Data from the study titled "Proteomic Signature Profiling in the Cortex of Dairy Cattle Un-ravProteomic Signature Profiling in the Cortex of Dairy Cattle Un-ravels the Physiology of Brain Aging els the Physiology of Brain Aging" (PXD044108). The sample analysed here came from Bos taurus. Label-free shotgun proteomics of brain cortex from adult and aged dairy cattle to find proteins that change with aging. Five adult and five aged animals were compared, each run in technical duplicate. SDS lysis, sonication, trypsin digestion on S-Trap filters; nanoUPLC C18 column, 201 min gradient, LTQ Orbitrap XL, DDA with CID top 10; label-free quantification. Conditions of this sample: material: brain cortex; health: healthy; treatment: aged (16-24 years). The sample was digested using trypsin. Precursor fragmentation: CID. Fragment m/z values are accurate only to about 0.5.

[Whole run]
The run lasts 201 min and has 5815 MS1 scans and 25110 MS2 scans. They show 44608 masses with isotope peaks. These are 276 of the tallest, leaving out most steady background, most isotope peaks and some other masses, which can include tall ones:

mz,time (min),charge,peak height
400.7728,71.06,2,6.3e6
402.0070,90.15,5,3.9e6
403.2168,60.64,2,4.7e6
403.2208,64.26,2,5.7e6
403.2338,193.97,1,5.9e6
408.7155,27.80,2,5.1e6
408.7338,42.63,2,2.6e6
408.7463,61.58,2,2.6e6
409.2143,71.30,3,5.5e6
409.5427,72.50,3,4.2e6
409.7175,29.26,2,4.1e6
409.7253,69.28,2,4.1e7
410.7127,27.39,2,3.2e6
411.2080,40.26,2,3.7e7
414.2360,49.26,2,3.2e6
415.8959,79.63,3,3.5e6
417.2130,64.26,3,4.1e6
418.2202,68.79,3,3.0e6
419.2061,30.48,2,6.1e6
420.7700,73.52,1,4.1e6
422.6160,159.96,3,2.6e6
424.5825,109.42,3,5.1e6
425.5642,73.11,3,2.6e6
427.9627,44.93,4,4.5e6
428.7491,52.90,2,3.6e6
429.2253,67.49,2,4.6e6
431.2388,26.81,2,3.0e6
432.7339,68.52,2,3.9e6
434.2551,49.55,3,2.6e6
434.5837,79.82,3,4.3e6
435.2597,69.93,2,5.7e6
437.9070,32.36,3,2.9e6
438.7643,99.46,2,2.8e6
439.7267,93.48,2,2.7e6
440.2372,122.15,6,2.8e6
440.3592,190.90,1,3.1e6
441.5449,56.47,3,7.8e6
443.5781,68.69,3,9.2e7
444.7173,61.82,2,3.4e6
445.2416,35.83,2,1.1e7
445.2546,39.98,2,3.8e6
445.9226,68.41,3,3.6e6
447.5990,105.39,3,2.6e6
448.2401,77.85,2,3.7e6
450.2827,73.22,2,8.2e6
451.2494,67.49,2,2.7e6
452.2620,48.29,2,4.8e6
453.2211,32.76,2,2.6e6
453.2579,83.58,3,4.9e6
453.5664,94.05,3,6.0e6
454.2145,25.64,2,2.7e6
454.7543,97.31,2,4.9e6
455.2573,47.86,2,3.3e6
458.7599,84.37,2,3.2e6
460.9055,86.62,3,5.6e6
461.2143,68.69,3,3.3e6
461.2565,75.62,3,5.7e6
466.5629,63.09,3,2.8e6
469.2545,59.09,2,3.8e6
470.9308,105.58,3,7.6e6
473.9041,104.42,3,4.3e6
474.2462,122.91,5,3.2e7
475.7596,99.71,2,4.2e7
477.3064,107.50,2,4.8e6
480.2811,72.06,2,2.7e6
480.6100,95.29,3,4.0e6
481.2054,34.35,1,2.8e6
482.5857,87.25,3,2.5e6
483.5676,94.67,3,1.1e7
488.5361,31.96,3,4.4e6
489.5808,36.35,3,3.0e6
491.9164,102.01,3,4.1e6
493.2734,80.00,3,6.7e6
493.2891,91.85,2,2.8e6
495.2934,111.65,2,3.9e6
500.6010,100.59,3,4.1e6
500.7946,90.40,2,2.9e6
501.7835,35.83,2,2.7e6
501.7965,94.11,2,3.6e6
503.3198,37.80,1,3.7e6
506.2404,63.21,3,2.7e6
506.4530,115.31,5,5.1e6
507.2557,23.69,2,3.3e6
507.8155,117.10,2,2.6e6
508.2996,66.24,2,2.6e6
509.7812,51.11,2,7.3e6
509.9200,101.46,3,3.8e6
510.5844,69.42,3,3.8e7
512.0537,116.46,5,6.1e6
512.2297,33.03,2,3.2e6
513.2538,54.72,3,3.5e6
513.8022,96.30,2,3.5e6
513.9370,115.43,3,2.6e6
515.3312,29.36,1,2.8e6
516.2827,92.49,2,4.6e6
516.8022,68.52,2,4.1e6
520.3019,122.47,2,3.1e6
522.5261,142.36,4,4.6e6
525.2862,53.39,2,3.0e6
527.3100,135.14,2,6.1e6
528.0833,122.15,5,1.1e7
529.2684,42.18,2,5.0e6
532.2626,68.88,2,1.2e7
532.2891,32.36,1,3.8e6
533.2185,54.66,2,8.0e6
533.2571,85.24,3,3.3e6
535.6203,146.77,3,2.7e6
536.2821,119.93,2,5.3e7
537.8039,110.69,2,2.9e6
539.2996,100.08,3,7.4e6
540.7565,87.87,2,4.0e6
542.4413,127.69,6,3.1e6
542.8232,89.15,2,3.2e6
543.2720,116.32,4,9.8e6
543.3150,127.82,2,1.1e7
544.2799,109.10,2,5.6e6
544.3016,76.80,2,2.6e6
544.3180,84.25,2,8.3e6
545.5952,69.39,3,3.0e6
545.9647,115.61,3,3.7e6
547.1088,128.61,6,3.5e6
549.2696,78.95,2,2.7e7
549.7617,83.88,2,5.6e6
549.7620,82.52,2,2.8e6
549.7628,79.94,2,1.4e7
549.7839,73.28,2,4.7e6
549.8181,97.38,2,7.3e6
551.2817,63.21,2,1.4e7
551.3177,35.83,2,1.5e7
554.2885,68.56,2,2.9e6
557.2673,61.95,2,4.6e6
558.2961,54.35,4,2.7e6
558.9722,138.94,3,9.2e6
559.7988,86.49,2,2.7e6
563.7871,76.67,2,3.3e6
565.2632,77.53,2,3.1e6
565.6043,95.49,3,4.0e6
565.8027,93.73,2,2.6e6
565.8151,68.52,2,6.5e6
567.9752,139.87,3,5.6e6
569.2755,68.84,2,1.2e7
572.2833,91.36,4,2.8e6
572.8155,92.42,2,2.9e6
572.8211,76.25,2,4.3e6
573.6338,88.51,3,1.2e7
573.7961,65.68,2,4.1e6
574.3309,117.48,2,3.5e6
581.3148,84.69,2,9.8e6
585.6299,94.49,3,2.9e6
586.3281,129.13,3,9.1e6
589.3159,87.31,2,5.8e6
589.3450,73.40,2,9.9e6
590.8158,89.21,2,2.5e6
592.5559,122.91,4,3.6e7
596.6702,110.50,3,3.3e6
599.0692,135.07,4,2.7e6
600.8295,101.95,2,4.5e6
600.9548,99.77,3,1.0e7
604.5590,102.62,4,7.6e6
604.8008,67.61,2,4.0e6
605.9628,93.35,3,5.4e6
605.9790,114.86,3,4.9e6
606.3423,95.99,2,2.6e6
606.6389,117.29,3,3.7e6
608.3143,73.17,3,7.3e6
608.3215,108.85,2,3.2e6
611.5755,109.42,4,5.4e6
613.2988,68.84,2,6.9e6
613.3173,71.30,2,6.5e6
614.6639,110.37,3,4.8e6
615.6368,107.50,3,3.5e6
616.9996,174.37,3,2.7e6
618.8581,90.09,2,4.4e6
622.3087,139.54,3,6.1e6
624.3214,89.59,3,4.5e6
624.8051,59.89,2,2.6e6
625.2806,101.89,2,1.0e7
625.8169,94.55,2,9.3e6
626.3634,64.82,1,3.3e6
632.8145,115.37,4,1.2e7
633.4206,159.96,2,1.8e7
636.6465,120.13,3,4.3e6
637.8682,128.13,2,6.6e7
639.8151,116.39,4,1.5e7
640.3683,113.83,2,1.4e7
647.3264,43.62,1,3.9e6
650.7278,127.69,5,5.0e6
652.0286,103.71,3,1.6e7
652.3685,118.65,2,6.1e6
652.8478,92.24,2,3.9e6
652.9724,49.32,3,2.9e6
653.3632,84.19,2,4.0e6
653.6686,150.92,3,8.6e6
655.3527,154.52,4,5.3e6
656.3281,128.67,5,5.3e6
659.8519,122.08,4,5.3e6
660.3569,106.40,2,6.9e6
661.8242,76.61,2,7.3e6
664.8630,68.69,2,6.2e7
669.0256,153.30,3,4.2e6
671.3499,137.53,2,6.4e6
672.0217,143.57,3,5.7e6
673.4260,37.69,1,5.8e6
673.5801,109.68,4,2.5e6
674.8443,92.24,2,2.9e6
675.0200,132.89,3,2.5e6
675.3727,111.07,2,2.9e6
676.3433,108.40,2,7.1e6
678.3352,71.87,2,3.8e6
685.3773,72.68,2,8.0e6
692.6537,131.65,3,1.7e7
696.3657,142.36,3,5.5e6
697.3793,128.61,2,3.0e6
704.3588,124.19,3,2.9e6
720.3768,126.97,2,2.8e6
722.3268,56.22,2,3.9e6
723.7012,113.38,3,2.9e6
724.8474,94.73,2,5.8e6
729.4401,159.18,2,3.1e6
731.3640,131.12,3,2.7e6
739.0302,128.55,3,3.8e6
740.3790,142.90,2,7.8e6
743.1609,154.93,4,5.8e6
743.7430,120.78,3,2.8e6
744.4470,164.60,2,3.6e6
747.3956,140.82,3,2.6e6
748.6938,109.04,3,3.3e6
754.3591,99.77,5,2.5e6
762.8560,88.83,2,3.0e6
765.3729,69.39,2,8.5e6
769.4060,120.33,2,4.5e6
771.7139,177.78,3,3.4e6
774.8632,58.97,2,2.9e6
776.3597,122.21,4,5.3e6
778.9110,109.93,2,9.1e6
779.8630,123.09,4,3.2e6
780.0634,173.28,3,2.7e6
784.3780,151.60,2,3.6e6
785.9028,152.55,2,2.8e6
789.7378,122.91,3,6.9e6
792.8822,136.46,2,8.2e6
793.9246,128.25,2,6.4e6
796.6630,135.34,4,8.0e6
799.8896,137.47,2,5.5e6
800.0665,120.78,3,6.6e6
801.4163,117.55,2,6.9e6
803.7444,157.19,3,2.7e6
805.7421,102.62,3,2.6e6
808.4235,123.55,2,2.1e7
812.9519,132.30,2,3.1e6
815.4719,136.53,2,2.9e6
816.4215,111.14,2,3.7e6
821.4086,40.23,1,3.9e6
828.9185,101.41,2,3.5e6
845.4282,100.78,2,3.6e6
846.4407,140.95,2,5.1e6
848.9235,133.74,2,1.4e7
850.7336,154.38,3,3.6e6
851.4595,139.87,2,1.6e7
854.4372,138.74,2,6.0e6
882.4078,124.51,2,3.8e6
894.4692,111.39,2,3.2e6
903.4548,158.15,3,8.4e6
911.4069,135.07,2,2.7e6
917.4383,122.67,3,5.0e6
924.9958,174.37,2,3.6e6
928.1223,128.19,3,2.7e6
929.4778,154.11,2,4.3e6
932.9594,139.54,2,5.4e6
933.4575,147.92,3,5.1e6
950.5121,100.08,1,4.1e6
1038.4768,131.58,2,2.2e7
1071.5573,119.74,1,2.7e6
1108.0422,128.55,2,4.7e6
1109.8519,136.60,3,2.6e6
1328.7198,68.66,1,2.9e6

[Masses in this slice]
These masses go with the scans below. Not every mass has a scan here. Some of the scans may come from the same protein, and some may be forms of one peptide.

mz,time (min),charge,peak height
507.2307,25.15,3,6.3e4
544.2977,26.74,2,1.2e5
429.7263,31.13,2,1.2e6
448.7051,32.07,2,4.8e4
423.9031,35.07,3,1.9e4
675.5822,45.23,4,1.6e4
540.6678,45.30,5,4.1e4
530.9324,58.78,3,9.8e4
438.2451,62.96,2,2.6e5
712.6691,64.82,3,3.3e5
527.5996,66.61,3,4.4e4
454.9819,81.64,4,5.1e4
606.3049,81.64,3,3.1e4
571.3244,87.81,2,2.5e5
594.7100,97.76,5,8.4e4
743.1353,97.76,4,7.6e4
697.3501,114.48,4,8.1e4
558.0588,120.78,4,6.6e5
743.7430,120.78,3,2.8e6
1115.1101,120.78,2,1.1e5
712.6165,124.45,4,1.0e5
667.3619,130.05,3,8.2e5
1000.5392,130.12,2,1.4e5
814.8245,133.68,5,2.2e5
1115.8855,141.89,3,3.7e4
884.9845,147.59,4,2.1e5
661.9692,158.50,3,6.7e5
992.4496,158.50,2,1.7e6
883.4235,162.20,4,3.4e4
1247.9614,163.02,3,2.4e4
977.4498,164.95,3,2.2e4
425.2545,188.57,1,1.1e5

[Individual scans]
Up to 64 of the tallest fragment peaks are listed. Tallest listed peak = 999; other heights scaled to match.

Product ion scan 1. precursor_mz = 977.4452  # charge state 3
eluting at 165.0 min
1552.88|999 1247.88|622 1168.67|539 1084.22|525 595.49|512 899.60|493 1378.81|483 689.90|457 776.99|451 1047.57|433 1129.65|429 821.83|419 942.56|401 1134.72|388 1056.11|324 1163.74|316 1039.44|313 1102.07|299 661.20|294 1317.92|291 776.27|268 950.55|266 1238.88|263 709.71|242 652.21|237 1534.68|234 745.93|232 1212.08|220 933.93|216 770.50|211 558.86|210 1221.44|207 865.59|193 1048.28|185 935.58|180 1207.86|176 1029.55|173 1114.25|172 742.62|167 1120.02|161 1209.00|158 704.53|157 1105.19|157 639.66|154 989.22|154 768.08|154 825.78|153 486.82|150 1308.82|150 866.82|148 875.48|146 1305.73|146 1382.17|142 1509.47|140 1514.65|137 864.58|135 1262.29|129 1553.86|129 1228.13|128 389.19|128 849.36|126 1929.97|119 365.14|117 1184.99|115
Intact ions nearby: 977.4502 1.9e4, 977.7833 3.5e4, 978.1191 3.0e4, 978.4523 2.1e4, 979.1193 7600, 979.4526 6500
Potential peptides:
- MVC[Carbamidomethyl]DVVSRMEDTEPFSPELLSAMMR (confidence 0.99)
Source protein: Guanine nucleotide-binding protein G(o) subunit alpha (GNAO1, P08239)
Matched peaks: {"y5": 595.49, "y7": 821.83, "y8": 950.55, "y9": 1047.57, "y10": 1134.72, "y12^2+": 689.90, "y19^2+": 1114.25, "y20^2+": 1163.74, "y20^3+": 776.27, "b6": 704.53, "b10": 1207.86, "b13": 1552.88, "b13^2+": 776.99, "b14^2+": 825.78, "b16^2+": 942.56, "b20^2+": 1168.67, "b21^2+": 1212.08, "b22^2+": 1247.88, "y19-18^2+": 1105.19, "b11-17": 1305.73, "b13-18": 1534.68, "b13-18^2+": 768.08, "b22-18^2+": 1238.88, "y12 or b24^2+": 1378.81, "b10 M+1": 1209.00, "b13 M+1": 1553.86}

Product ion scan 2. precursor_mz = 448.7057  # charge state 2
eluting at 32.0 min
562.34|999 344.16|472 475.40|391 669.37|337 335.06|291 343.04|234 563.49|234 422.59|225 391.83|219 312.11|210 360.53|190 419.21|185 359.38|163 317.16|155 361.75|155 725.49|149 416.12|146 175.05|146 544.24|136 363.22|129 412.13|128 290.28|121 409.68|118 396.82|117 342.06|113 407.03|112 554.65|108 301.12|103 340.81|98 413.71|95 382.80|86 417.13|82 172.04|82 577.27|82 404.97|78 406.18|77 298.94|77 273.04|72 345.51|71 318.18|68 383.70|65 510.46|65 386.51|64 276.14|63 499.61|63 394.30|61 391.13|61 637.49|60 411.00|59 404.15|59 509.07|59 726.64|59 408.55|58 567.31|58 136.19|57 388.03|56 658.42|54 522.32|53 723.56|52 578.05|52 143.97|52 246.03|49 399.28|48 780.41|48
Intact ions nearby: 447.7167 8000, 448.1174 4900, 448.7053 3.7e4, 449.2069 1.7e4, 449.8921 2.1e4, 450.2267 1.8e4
Potential peptides:
- NGYSYHR (confidence 0.99)
Source protein: Contactin-1 (CNTN1, Q28106)
Matched peaks: {"y1": 175.05, "y2": 312.11, "y3": 475.40, "y4": 562.34, "y5": 725.49, "y5^2+": 363.22, "y6^2+": 391.83, "b2": 172.04, "b3": 335.06, "y4-18": 544.24, "b3-18": 317.16, "b4-18": 404.15, "b5-18": 567.31, "imm(Y)": 136.19, "y4 M+1": 563.49, "y5 M+1": 726.64}

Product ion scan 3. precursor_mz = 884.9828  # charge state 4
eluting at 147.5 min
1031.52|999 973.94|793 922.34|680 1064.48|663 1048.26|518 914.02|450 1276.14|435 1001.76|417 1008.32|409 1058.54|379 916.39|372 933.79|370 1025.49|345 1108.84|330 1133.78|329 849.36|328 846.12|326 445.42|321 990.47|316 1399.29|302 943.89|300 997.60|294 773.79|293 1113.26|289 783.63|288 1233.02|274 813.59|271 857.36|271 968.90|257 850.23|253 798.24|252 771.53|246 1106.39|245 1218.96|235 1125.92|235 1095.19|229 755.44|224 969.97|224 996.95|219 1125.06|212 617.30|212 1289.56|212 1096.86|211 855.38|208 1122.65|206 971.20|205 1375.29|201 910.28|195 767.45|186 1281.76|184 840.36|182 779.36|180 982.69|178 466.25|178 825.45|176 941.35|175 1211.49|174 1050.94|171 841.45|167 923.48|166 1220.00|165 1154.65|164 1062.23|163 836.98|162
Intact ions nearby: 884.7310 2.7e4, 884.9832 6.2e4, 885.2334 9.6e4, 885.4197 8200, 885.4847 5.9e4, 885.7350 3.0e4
Potential peptides:
- EGVVHGVTTVAEKTKEQVTNVGEAVVTGVTAVAQK via the M+1 peak (confidence 0.70)
- EGVVHGVTTVAEKTKEQVTN[Deamidated]VGEAVVTGVTAVAQK (confidence 0.05)
Source protein: Alpha-synuclein (SNCA, Q3T0G8), if the peptide is right
Matched peaks (best match): {"y4": 445.42, "y8": 773.79, "y10": 973.94, "b11": 1050.94, "b24^2+": 1233.02, "b31^3+": 1031.52, "y12-18": 1125.92}

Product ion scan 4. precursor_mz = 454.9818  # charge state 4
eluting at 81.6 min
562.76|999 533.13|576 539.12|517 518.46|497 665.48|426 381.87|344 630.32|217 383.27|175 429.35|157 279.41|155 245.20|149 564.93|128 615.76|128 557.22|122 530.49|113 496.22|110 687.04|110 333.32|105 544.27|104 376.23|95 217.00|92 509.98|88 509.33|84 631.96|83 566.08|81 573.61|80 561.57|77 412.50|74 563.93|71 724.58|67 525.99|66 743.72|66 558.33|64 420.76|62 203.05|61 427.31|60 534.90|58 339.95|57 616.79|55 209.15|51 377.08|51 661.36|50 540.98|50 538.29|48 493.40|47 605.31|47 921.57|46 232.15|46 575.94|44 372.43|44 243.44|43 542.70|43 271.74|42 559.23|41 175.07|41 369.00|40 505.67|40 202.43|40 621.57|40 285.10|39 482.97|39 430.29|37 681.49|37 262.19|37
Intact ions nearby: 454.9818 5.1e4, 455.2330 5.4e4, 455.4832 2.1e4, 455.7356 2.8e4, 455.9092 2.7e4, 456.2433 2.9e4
Potential peptides:
- MAELLLEHDAHPNAAGK (confidence 0.98)
Source protein: Ankyrin-1 (ANK1, A0AAA9SPF9)
Matched peaks: {"y6": 557.22, "y6^2+": 279.41, "y8^2+": 383.27, "y10^2+": 509.33, "y12^2+": 630.32, "y13^2+": 687.04, "y14^3+": 496.22, "b2": 203.05, "y11-18^2+": 564.93, "a2": 175.07, "b10^2+ or y16^3+": 562.76}

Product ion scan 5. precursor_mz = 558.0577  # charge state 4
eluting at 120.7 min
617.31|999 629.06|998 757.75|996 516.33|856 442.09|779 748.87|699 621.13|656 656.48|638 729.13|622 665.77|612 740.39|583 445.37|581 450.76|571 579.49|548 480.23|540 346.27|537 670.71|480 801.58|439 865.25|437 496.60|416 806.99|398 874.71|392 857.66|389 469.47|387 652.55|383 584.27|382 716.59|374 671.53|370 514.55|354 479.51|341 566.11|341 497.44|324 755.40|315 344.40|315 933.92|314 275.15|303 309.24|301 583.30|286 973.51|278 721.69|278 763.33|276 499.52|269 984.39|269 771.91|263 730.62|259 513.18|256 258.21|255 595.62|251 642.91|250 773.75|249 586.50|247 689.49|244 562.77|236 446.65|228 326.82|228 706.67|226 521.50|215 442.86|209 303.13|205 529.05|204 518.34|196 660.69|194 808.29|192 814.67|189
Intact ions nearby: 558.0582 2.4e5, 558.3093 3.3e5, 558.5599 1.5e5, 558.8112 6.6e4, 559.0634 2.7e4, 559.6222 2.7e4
Potential peptides:
- TKEQVTNVGEAVVTGVTAVAQK (confidence 0.99)
Source protein: Alpha-synuclein (SNCA, Q3T0G8)
Matched peaks: {"y2": 275.15, "y3": 346.27, "y4": 445.37, "y5": 516.33, "y6": 617.31, "y7": 716.59, "y8": 773.75, "y9": 874.71, "y10": 973.51, "y14^2+": 665.77, "y16^2+": 771.91, "b5": 586.50, "b6^2+": 344.40, "b7": 801.58, "b9^2+": 479.51, "b11^2+": 579.49, "b12^2+": 629.06, "b14^2+": 729.13, "b15^2+": 757.75, "b16^2+": 806.99, "b17^2+": 857.66, "y2-17": 258.21}

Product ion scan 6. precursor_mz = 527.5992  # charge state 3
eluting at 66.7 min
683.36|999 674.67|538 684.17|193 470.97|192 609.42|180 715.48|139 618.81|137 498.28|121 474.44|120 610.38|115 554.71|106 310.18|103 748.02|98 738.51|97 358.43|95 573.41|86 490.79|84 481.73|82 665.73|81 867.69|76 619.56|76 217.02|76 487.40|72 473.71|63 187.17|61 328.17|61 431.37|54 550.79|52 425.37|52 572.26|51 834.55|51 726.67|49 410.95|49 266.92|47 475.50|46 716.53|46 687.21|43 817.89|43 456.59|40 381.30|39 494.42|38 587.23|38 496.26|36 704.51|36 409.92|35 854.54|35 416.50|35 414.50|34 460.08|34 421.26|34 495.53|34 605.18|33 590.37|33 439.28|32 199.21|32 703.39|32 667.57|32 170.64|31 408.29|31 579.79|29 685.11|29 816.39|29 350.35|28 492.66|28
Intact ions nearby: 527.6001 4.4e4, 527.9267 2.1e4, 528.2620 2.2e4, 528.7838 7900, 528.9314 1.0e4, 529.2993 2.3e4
Potential peptides:
- TLEHHENFVEVAR (confidence 0.99)
Source protein: Ankyrin-1 (ANK1, A0AAA9SPF9)
Matched peaks: {"y4": 474.44, "y5": 573.41, "y7": 834.55, "y11^2+": 683.36, "b7^2+": 431.37, "b9^2+": 554.71, "b10^2+": 618.81, "y4 M+1": 475.50}

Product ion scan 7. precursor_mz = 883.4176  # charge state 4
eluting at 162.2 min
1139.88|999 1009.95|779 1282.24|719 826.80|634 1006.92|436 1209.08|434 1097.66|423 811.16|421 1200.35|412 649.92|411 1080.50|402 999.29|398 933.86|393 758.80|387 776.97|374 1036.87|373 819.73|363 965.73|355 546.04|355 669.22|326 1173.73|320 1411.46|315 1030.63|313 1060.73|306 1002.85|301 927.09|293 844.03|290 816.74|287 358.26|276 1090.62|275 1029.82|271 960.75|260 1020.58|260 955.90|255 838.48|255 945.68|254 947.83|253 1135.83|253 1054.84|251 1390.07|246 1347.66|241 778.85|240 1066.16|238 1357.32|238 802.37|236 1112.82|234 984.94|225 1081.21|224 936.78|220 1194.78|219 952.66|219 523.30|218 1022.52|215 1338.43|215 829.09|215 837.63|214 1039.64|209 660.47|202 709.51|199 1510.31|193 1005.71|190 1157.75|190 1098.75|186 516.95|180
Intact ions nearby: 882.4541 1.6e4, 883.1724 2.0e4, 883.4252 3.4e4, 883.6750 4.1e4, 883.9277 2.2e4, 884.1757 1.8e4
Potential peptides:
- KSPLTIC[Carbamidomethyl]FPEYTGSNTYEDAAAYIQAQFESK via the M+1 peak (confidence 0.25)
- KSPLTIC[Carbamidomethyl]FPEYTGSN[Deamidated]TYEDAAAYIQAQFESK (confidence 0.20)
- KSPLTIC[Carbamidomethyl]FPEYTGSNTYEDAAAYIQ[Deamidated]AQFESK (confidence 0.05)
Source protein: Guanine nucleotide-binding protein G(o) subunit alpha (GNAO1, P08239), if the peptide is right
Matched peaks (best match): {"y6": 709.51, "y7": 837.63, "y20^2+": 1097.66, "b11^2+": 669.22, "b22^2+": 1209.08, "b25^2+": 1411.46, "b21^2+ or b10": 1173.73}

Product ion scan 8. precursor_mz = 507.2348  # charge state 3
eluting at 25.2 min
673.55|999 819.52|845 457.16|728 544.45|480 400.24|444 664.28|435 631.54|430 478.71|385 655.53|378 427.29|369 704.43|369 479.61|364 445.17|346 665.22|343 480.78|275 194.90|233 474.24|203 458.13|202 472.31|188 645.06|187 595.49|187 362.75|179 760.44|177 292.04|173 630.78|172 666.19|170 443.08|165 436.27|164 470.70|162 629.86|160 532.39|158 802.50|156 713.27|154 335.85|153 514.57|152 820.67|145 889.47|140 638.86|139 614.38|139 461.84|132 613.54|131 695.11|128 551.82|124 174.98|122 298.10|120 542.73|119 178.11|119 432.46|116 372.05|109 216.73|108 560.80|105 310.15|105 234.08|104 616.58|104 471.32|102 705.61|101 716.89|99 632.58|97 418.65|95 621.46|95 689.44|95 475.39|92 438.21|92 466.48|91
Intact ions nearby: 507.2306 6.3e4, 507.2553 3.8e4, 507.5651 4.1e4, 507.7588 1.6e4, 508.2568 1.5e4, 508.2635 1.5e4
Potential peptides:
- SSGGREDAESSGPQR (confidence 0.90)
Source protein: Jupiter microtubule associated homolog 1 (JPT1, Q3T0T5)
Matched peaks: {"y3": 400.24, "y4": 457.16, "y5": 544.45, "y6": 631.54, "y11^2+": 616.58, "y12^2+": 645.06, "y14^2+": 716.89, "y14^3+": 478.71, "b7": 689.44, "b9": 889.47, "b11^2+": 532.39, "b12^2+": 560.80, "y6-17": 614.38, "b5-18": 427.29, "b2 or y1": 174.98, "b9^2+ or b5": 445.17, "y13^2+ or b14^2+": 673.55, "y7 or b8": 760.44, "y4 M+1": 458.13, "y6 M+1": 632.58}

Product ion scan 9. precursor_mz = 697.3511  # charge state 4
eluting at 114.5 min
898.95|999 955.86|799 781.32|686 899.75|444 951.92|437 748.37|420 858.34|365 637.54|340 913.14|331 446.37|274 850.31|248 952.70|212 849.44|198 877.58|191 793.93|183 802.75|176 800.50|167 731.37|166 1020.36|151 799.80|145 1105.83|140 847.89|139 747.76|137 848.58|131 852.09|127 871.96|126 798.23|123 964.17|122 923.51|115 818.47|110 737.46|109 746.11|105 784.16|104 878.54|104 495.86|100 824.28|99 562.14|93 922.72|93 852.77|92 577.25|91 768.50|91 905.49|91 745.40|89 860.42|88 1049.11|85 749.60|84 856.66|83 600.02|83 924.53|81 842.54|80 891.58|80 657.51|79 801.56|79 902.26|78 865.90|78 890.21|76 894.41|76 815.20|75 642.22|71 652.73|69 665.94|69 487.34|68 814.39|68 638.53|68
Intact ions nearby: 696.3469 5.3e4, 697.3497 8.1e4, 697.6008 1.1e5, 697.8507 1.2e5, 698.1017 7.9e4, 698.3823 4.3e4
Potential peptides:
- TILSDDWKDAKTDPPIIEGNMEAAR (confidence 0.99)
Source protein: Contactin-1 (CNTN1, Q28106)
Matched peaks: {"y4": 446.37, "y5": 577.25, "y7": 748.37, "y8": 877.58, "y23^3+": 858.34, "b13^2+": 745.40, "b14^2+": 793.93, "b15^2+": 842.54, "b16^2+": 898.95, "b17^2+": 955.86, "b18^2+": 1020.36, "b20^2+": 1105.83, "b21^3+": 781.32, "y7-17": 731.37, "y8-17": 860.42, "b11^2+ or b17^3+": 637.54, "y8 M+1": 878.54}

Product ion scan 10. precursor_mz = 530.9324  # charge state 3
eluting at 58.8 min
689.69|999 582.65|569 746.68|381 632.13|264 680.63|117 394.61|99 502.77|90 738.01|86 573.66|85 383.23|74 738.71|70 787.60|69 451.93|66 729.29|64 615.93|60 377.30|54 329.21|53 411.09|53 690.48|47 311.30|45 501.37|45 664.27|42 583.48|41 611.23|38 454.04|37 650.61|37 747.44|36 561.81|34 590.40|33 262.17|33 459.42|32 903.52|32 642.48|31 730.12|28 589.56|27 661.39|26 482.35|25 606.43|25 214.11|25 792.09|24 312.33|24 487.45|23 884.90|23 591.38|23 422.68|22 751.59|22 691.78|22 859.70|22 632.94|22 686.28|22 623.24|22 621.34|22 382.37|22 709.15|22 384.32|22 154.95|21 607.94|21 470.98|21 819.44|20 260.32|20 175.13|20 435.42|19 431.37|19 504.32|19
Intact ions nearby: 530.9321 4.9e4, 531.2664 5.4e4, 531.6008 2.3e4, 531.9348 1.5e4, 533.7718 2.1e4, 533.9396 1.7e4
Potential peptides:
- VNDVC[Carbamidomethyl]TN[Deamidated]GQDLVKK (confidence 0.85)
Source protein: Spectrin alpha chain, non-erythrocytic 1 (SPTAN1, E1BFB0)
Matched peaks: {"y4": 487.45, "y7": 787.60, "y7^2+": 394.61, "y8^2+": 451.93, "y9^2+": 502.77, "y10^2+": 582.65, "y11^2+": 632.13, "y12^2+": 689.69, "y13^2+": 746.68, "b2": 214.11, "b3": 329.21, "y10-18^2+": 573.66, "y12-18^2+": 680.63}

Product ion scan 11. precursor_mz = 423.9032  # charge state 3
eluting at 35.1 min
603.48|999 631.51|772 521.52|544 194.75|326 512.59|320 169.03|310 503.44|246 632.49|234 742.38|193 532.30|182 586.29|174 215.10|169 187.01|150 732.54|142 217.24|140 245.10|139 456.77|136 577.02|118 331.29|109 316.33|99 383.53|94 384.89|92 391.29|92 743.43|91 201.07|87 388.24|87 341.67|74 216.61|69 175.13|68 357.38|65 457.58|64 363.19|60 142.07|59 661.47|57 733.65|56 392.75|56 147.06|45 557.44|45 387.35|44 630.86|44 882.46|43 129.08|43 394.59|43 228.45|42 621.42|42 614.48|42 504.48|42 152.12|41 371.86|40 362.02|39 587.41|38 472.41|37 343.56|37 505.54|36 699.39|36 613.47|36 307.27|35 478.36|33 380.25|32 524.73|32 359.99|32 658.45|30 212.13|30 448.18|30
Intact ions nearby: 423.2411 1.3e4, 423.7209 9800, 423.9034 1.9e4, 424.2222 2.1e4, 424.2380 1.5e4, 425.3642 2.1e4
Potential peptides:
- VEEAKPLDGRR (confidence 0.98)
Source protein: Neural cell adhesion molecule L1-like protein (CHL1, A0A3Q1NDP4)
Matched peaks: {"y1": 175.13, "y2": 331.29, "y3": 388.24, "y3^2+": 194.75, "y4": 503.44, "y6^2+": 357.38, "y8^2+": 456.77, "y9^2+": 521.52, "y10^2+": 586.29, "y10^3+": 391.29, "b4^2+": 215.10, "b5": 557.44, "b8": 882.46, "y10-18^2+": 577.02, "a2": 201.07, "y4 M+1": 504.48}

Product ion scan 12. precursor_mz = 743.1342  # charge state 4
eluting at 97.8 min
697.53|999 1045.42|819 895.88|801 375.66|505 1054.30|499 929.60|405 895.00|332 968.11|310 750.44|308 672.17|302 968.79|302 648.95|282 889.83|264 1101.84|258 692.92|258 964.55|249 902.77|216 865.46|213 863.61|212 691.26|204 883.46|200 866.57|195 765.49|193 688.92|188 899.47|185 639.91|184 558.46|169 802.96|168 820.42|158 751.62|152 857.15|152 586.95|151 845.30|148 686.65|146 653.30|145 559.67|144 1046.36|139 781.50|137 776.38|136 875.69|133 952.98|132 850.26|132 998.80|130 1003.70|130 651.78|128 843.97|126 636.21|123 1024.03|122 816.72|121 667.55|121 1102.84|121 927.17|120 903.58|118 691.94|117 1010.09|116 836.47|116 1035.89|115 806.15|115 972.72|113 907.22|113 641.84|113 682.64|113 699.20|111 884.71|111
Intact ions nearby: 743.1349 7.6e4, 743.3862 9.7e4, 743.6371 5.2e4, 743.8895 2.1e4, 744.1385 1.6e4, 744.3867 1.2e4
Potential peptides:
- LATPEDKQDVDKQYVGFATLPNQVHR (confidence 0.99)
Source protein: Septin-5 (SEPTIN5, Q0VC68)
Matched peaks: {"y5": 653.30, "y6": 750.44, "y6^2+": 375.66, "y7": 863.61, "y8": 964.55, "y23^3+": 895.88, "y24^3+": 929.60, "b8": 883.46, "b14^2+": 816.72, "b17^2+": 968.11, "b18^2+": 1003.70, "b19^2+": 1054.30, "b8-18": 865.46}

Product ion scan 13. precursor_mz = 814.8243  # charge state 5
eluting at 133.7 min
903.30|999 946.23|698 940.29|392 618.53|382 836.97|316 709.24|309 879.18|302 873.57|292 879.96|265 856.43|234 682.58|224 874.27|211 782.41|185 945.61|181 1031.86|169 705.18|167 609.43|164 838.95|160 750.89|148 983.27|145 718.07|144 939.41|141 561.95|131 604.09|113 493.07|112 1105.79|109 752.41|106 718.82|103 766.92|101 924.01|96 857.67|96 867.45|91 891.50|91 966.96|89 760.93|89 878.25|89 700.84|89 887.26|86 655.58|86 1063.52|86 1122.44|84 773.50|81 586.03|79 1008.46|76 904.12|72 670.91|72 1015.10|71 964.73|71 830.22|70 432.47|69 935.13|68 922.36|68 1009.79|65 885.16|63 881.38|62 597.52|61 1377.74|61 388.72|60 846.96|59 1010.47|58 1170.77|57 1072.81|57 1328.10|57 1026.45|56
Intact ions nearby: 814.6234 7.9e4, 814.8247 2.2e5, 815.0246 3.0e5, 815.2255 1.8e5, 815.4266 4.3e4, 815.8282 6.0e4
Potential peptides:
- KLHDEEIQELQAQIQEQHVQIDMDVSKPDLTAALR via the M+1 peak (confidence 0.50)
- KLHDEEIQELQAQ[Deamidated]IQEQHVQIDMDVSKPDLTAALR (confidence 0.20)
- KLHDEEIQELQ[Deamidated]AQIQEQHVQIDMDVSKPDLTAALR (confidence 0.10)
Source protein: Vimentin (VIM, P48616), if the peptide is right
Matched peaks (best match): {"y8": 856.43, "y9^2+": 493.07, "y11": 1170.77, "y11^2+": 586.03, "y16^2+": 887.26, "y23^3+": 879.18, "y24^3+": 903.30, "y25^3+": 945.61, "y26^3+": 983.27, "y27^3+": 1026.45, "b6": 752.41, "b9": 1122.44, "b9^2+": 561.95, "b10^2+": 618.53, "b11^2+": 682.58, "b12^2+": 718.07, "b16^2+": 966.96, "b21^3+": 846.96}

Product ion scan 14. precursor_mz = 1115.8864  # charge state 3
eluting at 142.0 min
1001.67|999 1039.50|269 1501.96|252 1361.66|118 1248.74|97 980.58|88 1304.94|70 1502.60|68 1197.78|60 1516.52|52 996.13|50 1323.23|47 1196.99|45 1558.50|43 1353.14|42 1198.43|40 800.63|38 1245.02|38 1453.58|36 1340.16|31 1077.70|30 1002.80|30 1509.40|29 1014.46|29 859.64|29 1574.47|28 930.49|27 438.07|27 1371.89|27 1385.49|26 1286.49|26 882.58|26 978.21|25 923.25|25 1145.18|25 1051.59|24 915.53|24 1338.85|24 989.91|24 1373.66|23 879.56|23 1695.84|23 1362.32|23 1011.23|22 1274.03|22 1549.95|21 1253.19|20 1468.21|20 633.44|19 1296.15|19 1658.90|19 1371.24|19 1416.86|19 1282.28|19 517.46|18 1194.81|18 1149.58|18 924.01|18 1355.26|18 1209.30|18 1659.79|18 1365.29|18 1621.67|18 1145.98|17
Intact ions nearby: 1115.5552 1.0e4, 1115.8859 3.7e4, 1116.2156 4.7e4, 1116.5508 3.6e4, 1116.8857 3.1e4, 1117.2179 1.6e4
Potential peptides:
- TPDPNVLLTPQ[Deamidated]EEDHLEGDTEVDVIAEQLK (confidence 0.80)
Source protein: Dmx like 2 (DMXL2, F1MWB8), if the peptide is right
Matched peaks: {"y7": 800.63, "y8": 915.53, "y13": 1416.86, "y15": 1658.90, "y21^2+": 1198.43, "y22^2+": 1248.74, "y24^2+": 1361.66, "y28^2+": 1574.47, "b19^2+": 1051.59, "b24^2+": 1323.23, "y15 M+1": 1659.79}

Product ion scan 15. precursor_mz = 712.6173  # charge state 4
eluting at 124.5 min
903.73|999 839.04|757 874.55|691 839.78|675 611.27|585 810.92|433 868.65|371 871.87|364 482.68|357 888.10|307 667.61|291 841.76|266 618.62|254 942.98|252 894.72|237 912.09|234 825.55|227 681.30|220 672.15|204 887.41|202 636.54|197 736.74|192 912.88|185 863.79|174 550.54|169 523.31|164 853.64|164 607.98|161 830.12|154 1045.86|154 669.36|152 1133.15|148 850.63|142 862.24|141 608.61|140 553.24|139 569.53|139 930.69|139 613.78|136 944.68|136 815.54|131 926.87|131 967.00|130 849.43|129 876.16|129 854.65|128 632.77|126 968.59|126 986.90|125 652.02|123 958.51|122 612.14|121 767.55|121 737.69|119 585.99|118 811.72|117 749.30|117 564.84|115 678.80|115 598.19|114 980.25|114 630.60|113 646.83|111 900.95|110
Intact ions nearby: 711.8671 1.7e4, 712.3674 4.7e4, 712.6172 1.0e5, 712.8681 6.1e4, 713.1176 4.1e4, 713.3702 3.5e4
Potential peptides:
- ILEKVEEAEEGSQALDLKEVMDGVSK via the M+1 peak (confidence 0.45)
- ILEKVEEAEEGSQ[Deamidated]ALDLKEVMDGVSK (confidence 0.40)
Source protein: A-kinase anchoring protein 12 (AKAP12, A0A3Q1MSB2)
Matched peaks (best match): {"y6": 636.54, "y11^2+": 611.27, "y17^2+": 903.73, "y24^3+": 874.55, "b7": 841.76, "b16^2+": 871.87, "y16^2+ or b23^3+": 839.04, "b8-18 or y17-18^2+": 894.72}

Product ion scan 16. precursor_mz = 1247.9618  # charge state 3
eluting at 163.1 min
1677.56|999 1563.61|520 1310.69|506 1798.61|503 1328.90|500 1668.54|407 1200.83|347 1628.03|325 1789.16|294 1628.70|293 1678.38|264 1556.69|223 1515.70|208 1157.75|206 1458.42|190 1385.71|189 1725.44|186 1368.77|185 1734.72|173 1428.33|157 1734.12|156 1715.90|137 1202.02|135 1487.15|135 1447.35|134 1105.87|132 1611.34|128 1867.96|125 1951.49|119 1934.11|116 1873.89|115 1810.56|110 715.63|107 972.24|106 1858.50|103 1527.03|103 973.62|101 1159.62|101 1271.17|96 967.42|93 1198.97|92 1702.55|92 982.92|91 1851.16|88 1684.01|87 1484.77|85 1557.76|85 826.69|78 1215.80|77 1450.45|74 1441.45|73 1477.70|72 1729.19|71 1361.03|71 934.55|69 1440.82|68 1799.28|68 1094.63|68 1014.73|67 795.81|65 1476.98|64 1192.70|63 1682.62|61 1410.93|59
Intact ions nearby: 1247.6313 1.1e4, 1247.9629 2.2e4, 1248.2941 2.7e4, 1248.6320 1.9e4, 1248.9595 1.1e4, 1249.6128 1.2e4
Potential peptides:
- EANELQQWINEKEAALTSEEVGADLEQVEVLQK via the M+1 peak (confidence 0.75)
- EANELQQWIN[Deamidated]EKEAALTSEEVGADLEQVEVLQK (confidence 0.05)
Source protein: Spectrin alpha chain, non-erythrocytic 1 (SPTAN1, E1BFB0), if the peptide is right
Matched peaks (best match): {"y6": 715.63, "y10": 1200.83, "y17": 1873.89, "b14": 1684.01, "b16": 1867.96, "b16^2+": 934.55, "b20^2+": 1157.75, "b23^2+": 1271.17, "b28^2+": 1563.61, "b29^2+": 1628.03, "b30^2+": 1677.56, "b31^2+": 1734.12, "y7-17": 826.69, "y13-17": 1410.93, "b9-18": 1094.63, "b26-18^2+": 1440.82, "b30-18^2+": 1668.54, "b32-18^2+": 1789.16, "y12 or b24^2+": 1328.90, "y10 M+1": 1202.02}

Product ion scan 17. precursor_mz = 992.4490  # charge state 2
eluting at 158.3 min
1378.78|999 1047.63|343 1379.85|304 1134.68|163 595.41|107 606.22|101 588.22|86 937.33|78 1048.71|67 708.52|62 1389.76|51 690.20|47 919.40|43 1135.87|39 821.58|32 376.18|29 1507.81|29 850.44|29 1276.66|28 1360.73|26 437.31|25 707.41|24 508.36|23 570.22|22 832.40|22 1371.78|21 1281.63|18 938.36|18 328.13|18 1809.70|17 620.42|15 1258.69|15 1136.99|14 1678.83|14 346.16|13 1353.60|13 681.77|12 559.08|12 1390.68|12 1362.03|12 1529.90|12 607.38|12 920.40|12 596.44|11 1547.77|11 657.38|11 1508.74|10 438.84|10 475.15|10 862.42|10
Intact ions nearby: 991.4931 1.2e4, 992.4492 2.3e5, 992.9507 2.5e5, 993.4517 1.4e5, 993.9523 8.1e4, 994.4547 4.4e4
Compared with scan 1, the neutral mass is about 946.43 Da lighter. The peaks in common include scan 1's y5, y7, y9, y10 and y12^2+. Shifted by that mass: scan 1's b13 to 606.22 (b5 here).
Potential peptides:
- MEDTEPFSPELLSAMMR (confidence 0.99)
Source protein: Guanine nucleotide-binding protein G(o) subunit alpha (GNAO1, P08239)
Matched peaks: {"y3": 437.31, "y4": 508.36, "y5": 595.41, "y6": 708.52, "y7": 821.58, "y9": 1047.63, "y10": 1134.68, "y12": 1378.78, "y12^2+": 690.20, "y13": 1507.81, "b3": 376.18, "b5": 606.22, "b7": 850.44, "b8": 937.33, "b11": 1276.66, "b12": 1389.76, "b14": 1547.77, "b15": 1678.83, "y12-18": 1360.73, "b5-18": 588.22, "b7-18": 832.40, "b8-18": 919.40, "b12-18": 1371.78, "y5 M+1": 596.44, "b5 M+1": 607.38, "b8-18 M+1": 920.40, "b8 M+1": 938.36, "y9 M+1": 1048.71, "y10 M+1": 1135.87, "y12 M+1": 1379.85, "b12 M+1": 1390.68, "y13 M+1": 1508.74}

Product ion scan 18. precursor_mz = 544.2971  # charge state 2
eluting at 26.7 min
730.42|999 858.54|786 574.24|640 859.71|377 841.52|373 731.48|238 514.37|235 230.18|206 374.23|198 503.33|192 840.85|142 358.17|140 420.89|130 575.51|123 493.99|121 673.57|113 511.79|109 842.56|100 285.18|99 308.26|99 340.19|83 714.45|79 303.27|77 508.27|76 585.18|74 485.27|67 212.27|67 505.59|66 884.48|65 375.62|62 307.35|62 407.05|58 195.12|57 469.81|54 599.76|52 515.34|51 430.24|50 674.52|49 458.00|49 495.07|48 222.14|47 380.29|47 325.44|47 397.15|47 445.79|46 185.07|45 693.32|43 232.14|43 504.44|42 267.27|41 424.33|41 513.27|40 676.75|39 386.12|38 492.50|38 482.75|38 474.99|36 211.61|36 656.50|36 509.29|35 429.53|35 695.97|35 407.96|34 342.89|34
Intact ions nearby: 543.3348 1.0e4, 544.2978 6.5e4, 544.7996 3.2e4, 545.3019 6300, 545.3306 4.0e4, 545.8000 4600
Potential peptides:
- TKQGVAEAAGR (confidence 0.99)
Source protein: Alpha-synuclein (SNCA, Q3T0G8)
Matched peaks: {"y2": 232.14, "y3": 303.27, "y4": 374.23, "y5": 503.33, "y6": 574.24, "y7": 673.57, "y8": 730.42, "y9": 858.54, "y10^2+": 493.99, "b2": 230.18, "b3": 358.17, "b5": 514.37, "b7": 714.45, "y3-18": 285.18, "y5-18": 485.27, "y9-18^2+": 420.89, "b2-18": 212.27, "b3-18": 340.19, "y5 M+1": 504.44, "b5 M+1": 515.34, "y7 M+1": 674.52, "y8 M+1": 731.48, "y9 M+1": 859.71}

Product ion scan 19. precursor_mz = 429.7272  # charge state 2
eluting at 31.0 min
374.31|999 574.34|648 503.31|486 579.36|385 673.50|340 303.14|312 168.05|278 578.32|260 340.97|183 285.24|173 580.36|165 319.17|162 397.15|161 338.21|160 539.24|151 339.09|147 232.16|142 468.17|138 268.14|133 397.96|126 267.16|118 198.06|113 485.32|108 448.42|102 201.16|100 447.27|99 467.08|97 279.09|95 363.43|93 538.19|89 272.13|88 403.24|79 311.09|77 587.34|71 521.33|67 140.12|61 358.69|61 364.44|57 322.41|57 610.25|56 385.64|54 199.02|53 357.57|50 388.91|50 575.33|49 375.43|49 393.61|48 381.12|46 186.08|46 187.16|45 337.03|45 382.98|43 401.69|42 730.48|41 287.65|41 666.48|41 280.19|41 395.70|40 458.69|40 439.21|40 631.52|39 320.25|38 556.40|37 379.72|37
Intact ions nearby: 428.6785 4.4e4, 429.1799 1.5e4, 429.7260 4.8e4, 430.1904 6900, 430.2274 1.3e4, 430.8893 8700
Compared with scan 18, the neutral mass is about 229.14 Da lighter. Recurring here: scan 18's y2, y3, y4, y5, y6, y7 and y8. Shifted by that mass: that scan's b5 to 285.24 (b3 here), b7 to 485.32 (b5 here).
Potential peptides:
- QGVAEAAGR (confidence 0.99)
Source protein: Alpha-synuclein (SNCA, Q3T0G8)
Matched peaks: {"y2": 232.16, "y3": 303.14, "y4": 374.31, "y5": 503.31, "y6": 574.34, "y7": 673.50, "y8": 730.48, "b2": 186.08, "b3": 285.24, "b5": 485.32, "b2-18": 168.05, "b3-18": 267.16, "b3-17": 268.14, "b4-18": 338.21, "b6-17": 539.24, "b7-17": 610.25, "b8-18": 666.48, "y4 M+1": 375.43, "y6 M+1": 575.33}

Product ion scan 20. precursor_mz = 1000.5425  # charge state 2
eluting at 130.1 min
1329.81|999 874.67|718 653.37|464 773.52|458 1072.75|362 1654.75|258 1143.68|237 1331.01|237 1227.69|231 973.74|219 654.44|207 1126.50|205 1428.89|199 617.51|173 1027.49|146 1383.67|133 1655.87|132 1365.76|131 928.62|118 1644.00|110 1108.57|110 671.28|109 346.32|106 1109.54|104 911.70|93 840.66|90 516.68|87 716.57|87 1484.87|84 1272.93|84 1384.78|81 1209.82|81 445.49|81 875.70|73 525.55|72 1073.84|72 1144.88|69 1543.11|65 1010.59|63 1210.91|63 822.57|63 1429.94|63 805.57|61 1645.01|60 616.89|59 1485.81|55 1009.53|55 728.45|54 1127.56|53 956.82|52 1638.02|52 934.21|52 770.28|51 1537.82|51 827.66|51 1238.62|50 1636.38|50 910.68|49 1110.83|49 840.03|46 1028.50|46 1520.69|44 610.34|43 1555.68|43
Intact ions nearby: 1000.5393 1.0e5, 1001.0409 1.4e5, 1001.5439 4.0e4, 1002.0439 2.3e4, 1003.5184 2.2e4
Relative to scan 5, this peptide measures about 229.13 Da lighter. The peaks in common include scan 5's y3, y4, y6, y7, y8, y9 and y10.
Potential peptides:
- EQVTNVGEAVVTGVTAVAQK (confidence 0.99)
Source protein: Alpha-synuclein (SNCA, Q3T0G8)
Matched peaks: {"y3": 346.32, "y4": 445.49, "y6": 617.51, "y7": 716.57, "y8": 773.52, "y9": 874.67, "y10": 973.74, "y11": 1072.75, "y12": 1143.68, "y13": 1272.93, "y14": 1329.81, "y15": 1428.89, "y16": 1543.11, "y17": 1644.00, "y17^2+": 822.57, "b6": 671.28, "b7": 728.45, "b9": 928.62, "b10": 1027.49, "b11": 1126.50, "b12": 1227.69, "b14": 1383.67, "b15": 1484.87, "b16": 1555.68, "b17": 1654.75, "b6-18": 653.37, "b9-18": 910.68, "b10-18": 1009.53, "b10-17": 1010.59, "b11-18": 1108.57, "b12-18": 1209.82, "b14-18": 1365.76, "b16-18": 1537.82, "b17-17": 1638.02, "y9 M+1": 875.70, "b10 M+1": 1028.50, "y11 M+1": 1073.84, "b11 M+1": 1127.56, "y12 M+1": 1144.88, "b12-18 M+1": 1210.91, "y14 M+1": 1331.01, "b14 M+1": 1384.78, "y15 M+1": 1429.94, "b15 M+1": 1485.81, "y17 M+1": 1645.01, "b17 M+1": 1655.87}

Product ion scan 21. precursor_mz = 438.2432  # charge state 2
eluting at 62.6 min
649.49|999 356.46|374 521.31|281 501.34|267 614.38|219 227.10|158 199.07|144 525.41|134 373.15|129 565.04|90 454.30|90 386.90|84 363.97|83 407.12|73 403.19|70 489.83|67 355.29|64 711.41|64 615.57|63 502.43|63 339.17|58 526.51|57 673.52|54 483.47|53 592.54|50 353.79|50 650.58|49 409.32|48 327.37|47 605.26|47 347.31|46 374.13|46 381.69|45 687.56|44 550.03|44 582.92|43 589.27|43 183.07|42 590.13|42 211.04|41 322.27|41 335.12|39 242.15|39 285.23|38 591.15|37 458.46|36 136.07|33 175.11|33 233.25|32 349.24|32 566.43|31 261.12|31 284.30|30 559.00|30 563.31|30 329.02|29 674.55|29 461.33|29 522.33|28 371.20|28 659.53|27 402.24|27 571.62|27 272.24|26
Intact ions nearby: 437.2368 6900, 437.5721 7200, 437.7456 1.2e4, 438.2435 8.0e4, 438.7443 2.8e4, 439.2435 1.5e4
Potential peptides:
- LLGAVSC[Carbamidomethyl]R (confidence 0.99)
Source protein: G-protein coupled receptor 37-like 1 (GPR37L1, Q17QD8)
Matched peaks: {"y1": 175.11, "y2": 335.12, "y4": 521.31, "y6": 649.49, "b2": 227.10, "b3": 284.30, "b4": 355.29, "b5": 454.30, "a2": 199.07, "y4 M+1": 522.33, "y6 M+1": 650.58}

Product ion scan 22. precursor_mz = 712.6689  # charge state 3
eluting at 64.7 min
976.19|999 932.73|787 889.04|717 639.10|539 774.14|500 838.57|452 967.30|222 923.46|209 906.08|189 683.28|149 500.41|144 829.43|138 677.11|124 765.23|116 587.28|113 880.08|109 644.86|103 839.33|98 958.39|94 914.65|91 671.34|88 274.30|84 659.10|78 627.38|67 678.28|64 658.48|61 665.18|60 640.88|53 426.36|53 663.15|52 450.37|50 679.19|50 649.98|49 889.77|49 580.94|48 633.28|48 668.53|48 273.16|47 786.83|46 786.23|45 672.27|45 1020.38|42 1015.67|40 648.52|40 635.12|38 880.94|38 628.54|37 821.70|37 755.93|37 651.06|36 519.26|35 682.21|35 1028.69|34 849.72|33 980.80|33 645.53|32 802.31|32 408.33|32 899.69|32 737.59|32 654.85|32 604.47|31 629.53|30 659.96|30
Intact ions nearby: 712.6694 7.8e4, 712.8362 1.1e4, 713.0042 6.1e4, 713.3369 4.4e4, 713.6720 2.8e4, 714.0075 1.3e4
Potential peptides:
- ANSSTEETC[Carbamidomethyl]QELASKPEVR (confidence 0.99)
Source protein: PAXIP1 associated glutamate rich protein 1 (PRRT2, A0AAA9TQS6)
Matched peaks: {"y2": 274.30, "y4": 500.41, "y9": 1028.69, "y13^2+": 774.14, "y14^2+": 838.57, "y15^2+": 889.04, "y16^2+": 932.73, "y17^2+": 976.19, "b3": 273.16, "y14-18^2+": 829.43, "y15-18^2+": 880.08, "b8-18": 802.31, "y17-18^2+ or y17-17^2+": 967.30}

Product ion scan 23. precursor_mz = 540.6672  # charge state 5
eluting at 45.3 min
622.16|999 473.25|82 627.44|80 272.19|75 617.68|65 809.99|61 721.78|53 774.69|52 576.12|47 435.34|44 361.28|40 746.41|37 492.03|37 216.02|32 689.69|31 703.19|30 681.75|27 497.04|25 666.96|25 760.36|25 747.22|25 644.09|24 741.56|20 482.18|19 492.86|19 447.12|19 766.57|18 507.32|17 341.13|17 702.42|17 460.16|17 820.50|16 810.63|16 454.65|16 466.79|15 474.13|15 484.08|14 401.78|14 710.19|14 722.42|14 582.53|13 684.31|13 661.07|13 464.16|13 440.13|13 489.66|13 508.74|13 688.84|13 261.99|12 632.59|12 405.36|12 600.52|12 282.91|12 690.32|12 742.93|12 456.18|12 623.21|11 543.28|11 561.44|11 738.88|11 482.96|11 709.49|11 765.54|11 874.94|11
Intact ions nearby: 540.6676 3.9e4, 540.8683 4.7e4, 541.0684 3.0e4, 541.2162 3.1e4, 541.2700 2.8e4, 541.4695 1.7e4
Potential peptides:
- SQPSHPSGHHETPPAAPDKNPQNIR (confidence 0.99)
Source protein: Neural cell adhesion molecule L1-like protein (CHL1, A0A3Q1NDP4)
Matched peaks: {"y5": 627.44, "y6": 741.56, "y13^3+": 473.25, "b2": 216.02, "b7^2+": 361.28, "b15^2+": 774.69, "b16^2+": 809.99}

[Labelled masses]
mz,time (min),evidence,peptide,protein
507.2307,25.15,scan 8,SSGGREDAESSGPQR,JPT1
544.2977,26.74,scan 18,TKQGVAEAAGR,SNCA
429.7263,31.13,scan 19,QGVAEAAGR,SNCA
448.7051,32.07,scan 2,NGYSYHR,CNTN1
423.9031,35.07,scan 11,VEEAKPLDGRR,CHL1
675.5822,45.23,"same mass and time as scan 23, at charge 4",SQPSHPSGHHETPPAAPDKNPQNIR,CHL1
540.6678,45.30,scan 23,SQPSHPSGHHETPPAAPDKNPQNIR,CHL1
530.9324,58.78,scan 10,VNDVC[Carbamidomethyl]TN[Deamidated]GQDLVKK,SPTAN1
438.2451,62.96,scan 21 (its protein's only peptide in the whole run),LLGAVSC[Carbamidomethyl]R,GPR37L1 (rests on one peptide)
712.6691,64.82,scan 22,ANSSTEETC[Carbamidomethyl]QELASKPEVR,PRRT2
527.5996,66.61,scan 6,TLEHHENFVEVAR,ANK1
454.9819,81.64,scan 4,MAELLLEHDAHPNAAGK,ANK1
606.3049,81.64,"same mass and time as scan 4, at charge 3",MAELLLEHDAHPNAAGK,ANK1
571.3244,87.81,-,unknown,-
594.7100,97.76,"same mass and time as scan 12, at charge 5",LATPEDKQDVDKQYVGFATLPNQVHR,SEPTIN5
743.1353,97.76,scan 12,LATPEDKQDVDKQYVGFATLPNQVHR,SEPTIN5
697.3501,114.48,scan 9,TILSDDWKDAKTDPPIIEGNMEAAR,CNTN1
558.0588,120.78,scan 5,TKEQVTNVGEAVVTGVTAVAQK,SNCA
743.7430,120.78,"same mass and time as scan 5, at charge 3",TKEQVTNVGEAVVTGVTAVAQK,SNCA
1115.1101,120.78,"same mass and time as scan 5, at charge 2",TKEQVTNVGEAVVTGVTAVAQK,SNCA
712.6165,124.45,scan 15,ILEKVEEAEEGSQALDLKEVMDGVSK via the M+1 peak (uncertain),AKAP12
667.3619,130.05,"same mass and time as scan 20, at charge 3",EQVTNVGEAVVTGVTAVAQK,SNCA
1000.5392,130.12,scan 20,EQVTNVGEAVVTGVTAVAQK,SNCA
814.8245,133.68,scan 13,KLHDEEIQELQAQIQEQHVQIDMDVSKPDLTAALR via the M+1 peak (only a guess),"VIM, if the peptide is right"
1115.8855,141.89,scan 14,TPDPNVLLTPQ[Deamidated]EEDHLEGDTEVDVIAEQLK (uncertain),"DMXL2, if the peptide is right"
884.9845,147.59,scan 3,EGVVHGVTTVAEKTKEQVTNVGEAVVTGVTAVAQK via the M+1 peak (uncertain),"SNCA, if the peptide is right"
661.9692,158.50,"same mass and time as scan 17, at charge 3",MEDTEPFSPELLSAMMR,GNAO1
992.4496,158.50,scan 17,MEDTEPFSPELLSAMMR,GNAO1
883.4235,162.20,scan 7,KSPLTIC[Carbamidomethyl]FPEYTGSNTYEDAAAYIQAQFESK via the M+1 peak (only a guess),"GNAO1, if the peptide is right"
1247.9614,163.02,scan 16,EANELQQWINEKEAALTSEEVGADLEQVEVLQK via the M+1 peak (uncertain),"SPTAN1, if the peptide is right"
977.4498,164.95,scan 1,MVC[Carbamidomethyl]DVVSRMEDTEPFSPELLSAMMR,GNAO1
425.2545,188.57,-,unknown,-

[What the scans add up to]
- Scans 1 and 17: 2 peptides of Guanine nucleotide-binding protein G(o) subunit alpha (GNAO1, P08239). These scans cover residues 106-130 of its 354 residues. Scan 7 may belong here too.
- Scans 2 and 9: 2 peptides of Contactin-1 (CNTN1, Q28106). These scans cover residues 367-373 and 643-667 of its 1018 residues.
- Scans 4 and 6: 2 peptides of Ankyrin-1 (ANK1, A0AAA9SPF9). These scans cover residues 584-600 and 1301-1313 of its 1892 residues.
- Scans 5, 18, 19 and 20: 4 peptides of Alpha-synuclein (SNCA, Q3T0G8). These scans cover residues 22-32 and 59-80 of its 140 residues. Scan 3 may belong here too.
- Scans 11 and 23: 2 peptides of Neural cell adhesion molecule L1-like protein (CHL1, A0A3Q1NDP4). These scans cover residues 476-486 and 711-735 of its 1225 residues.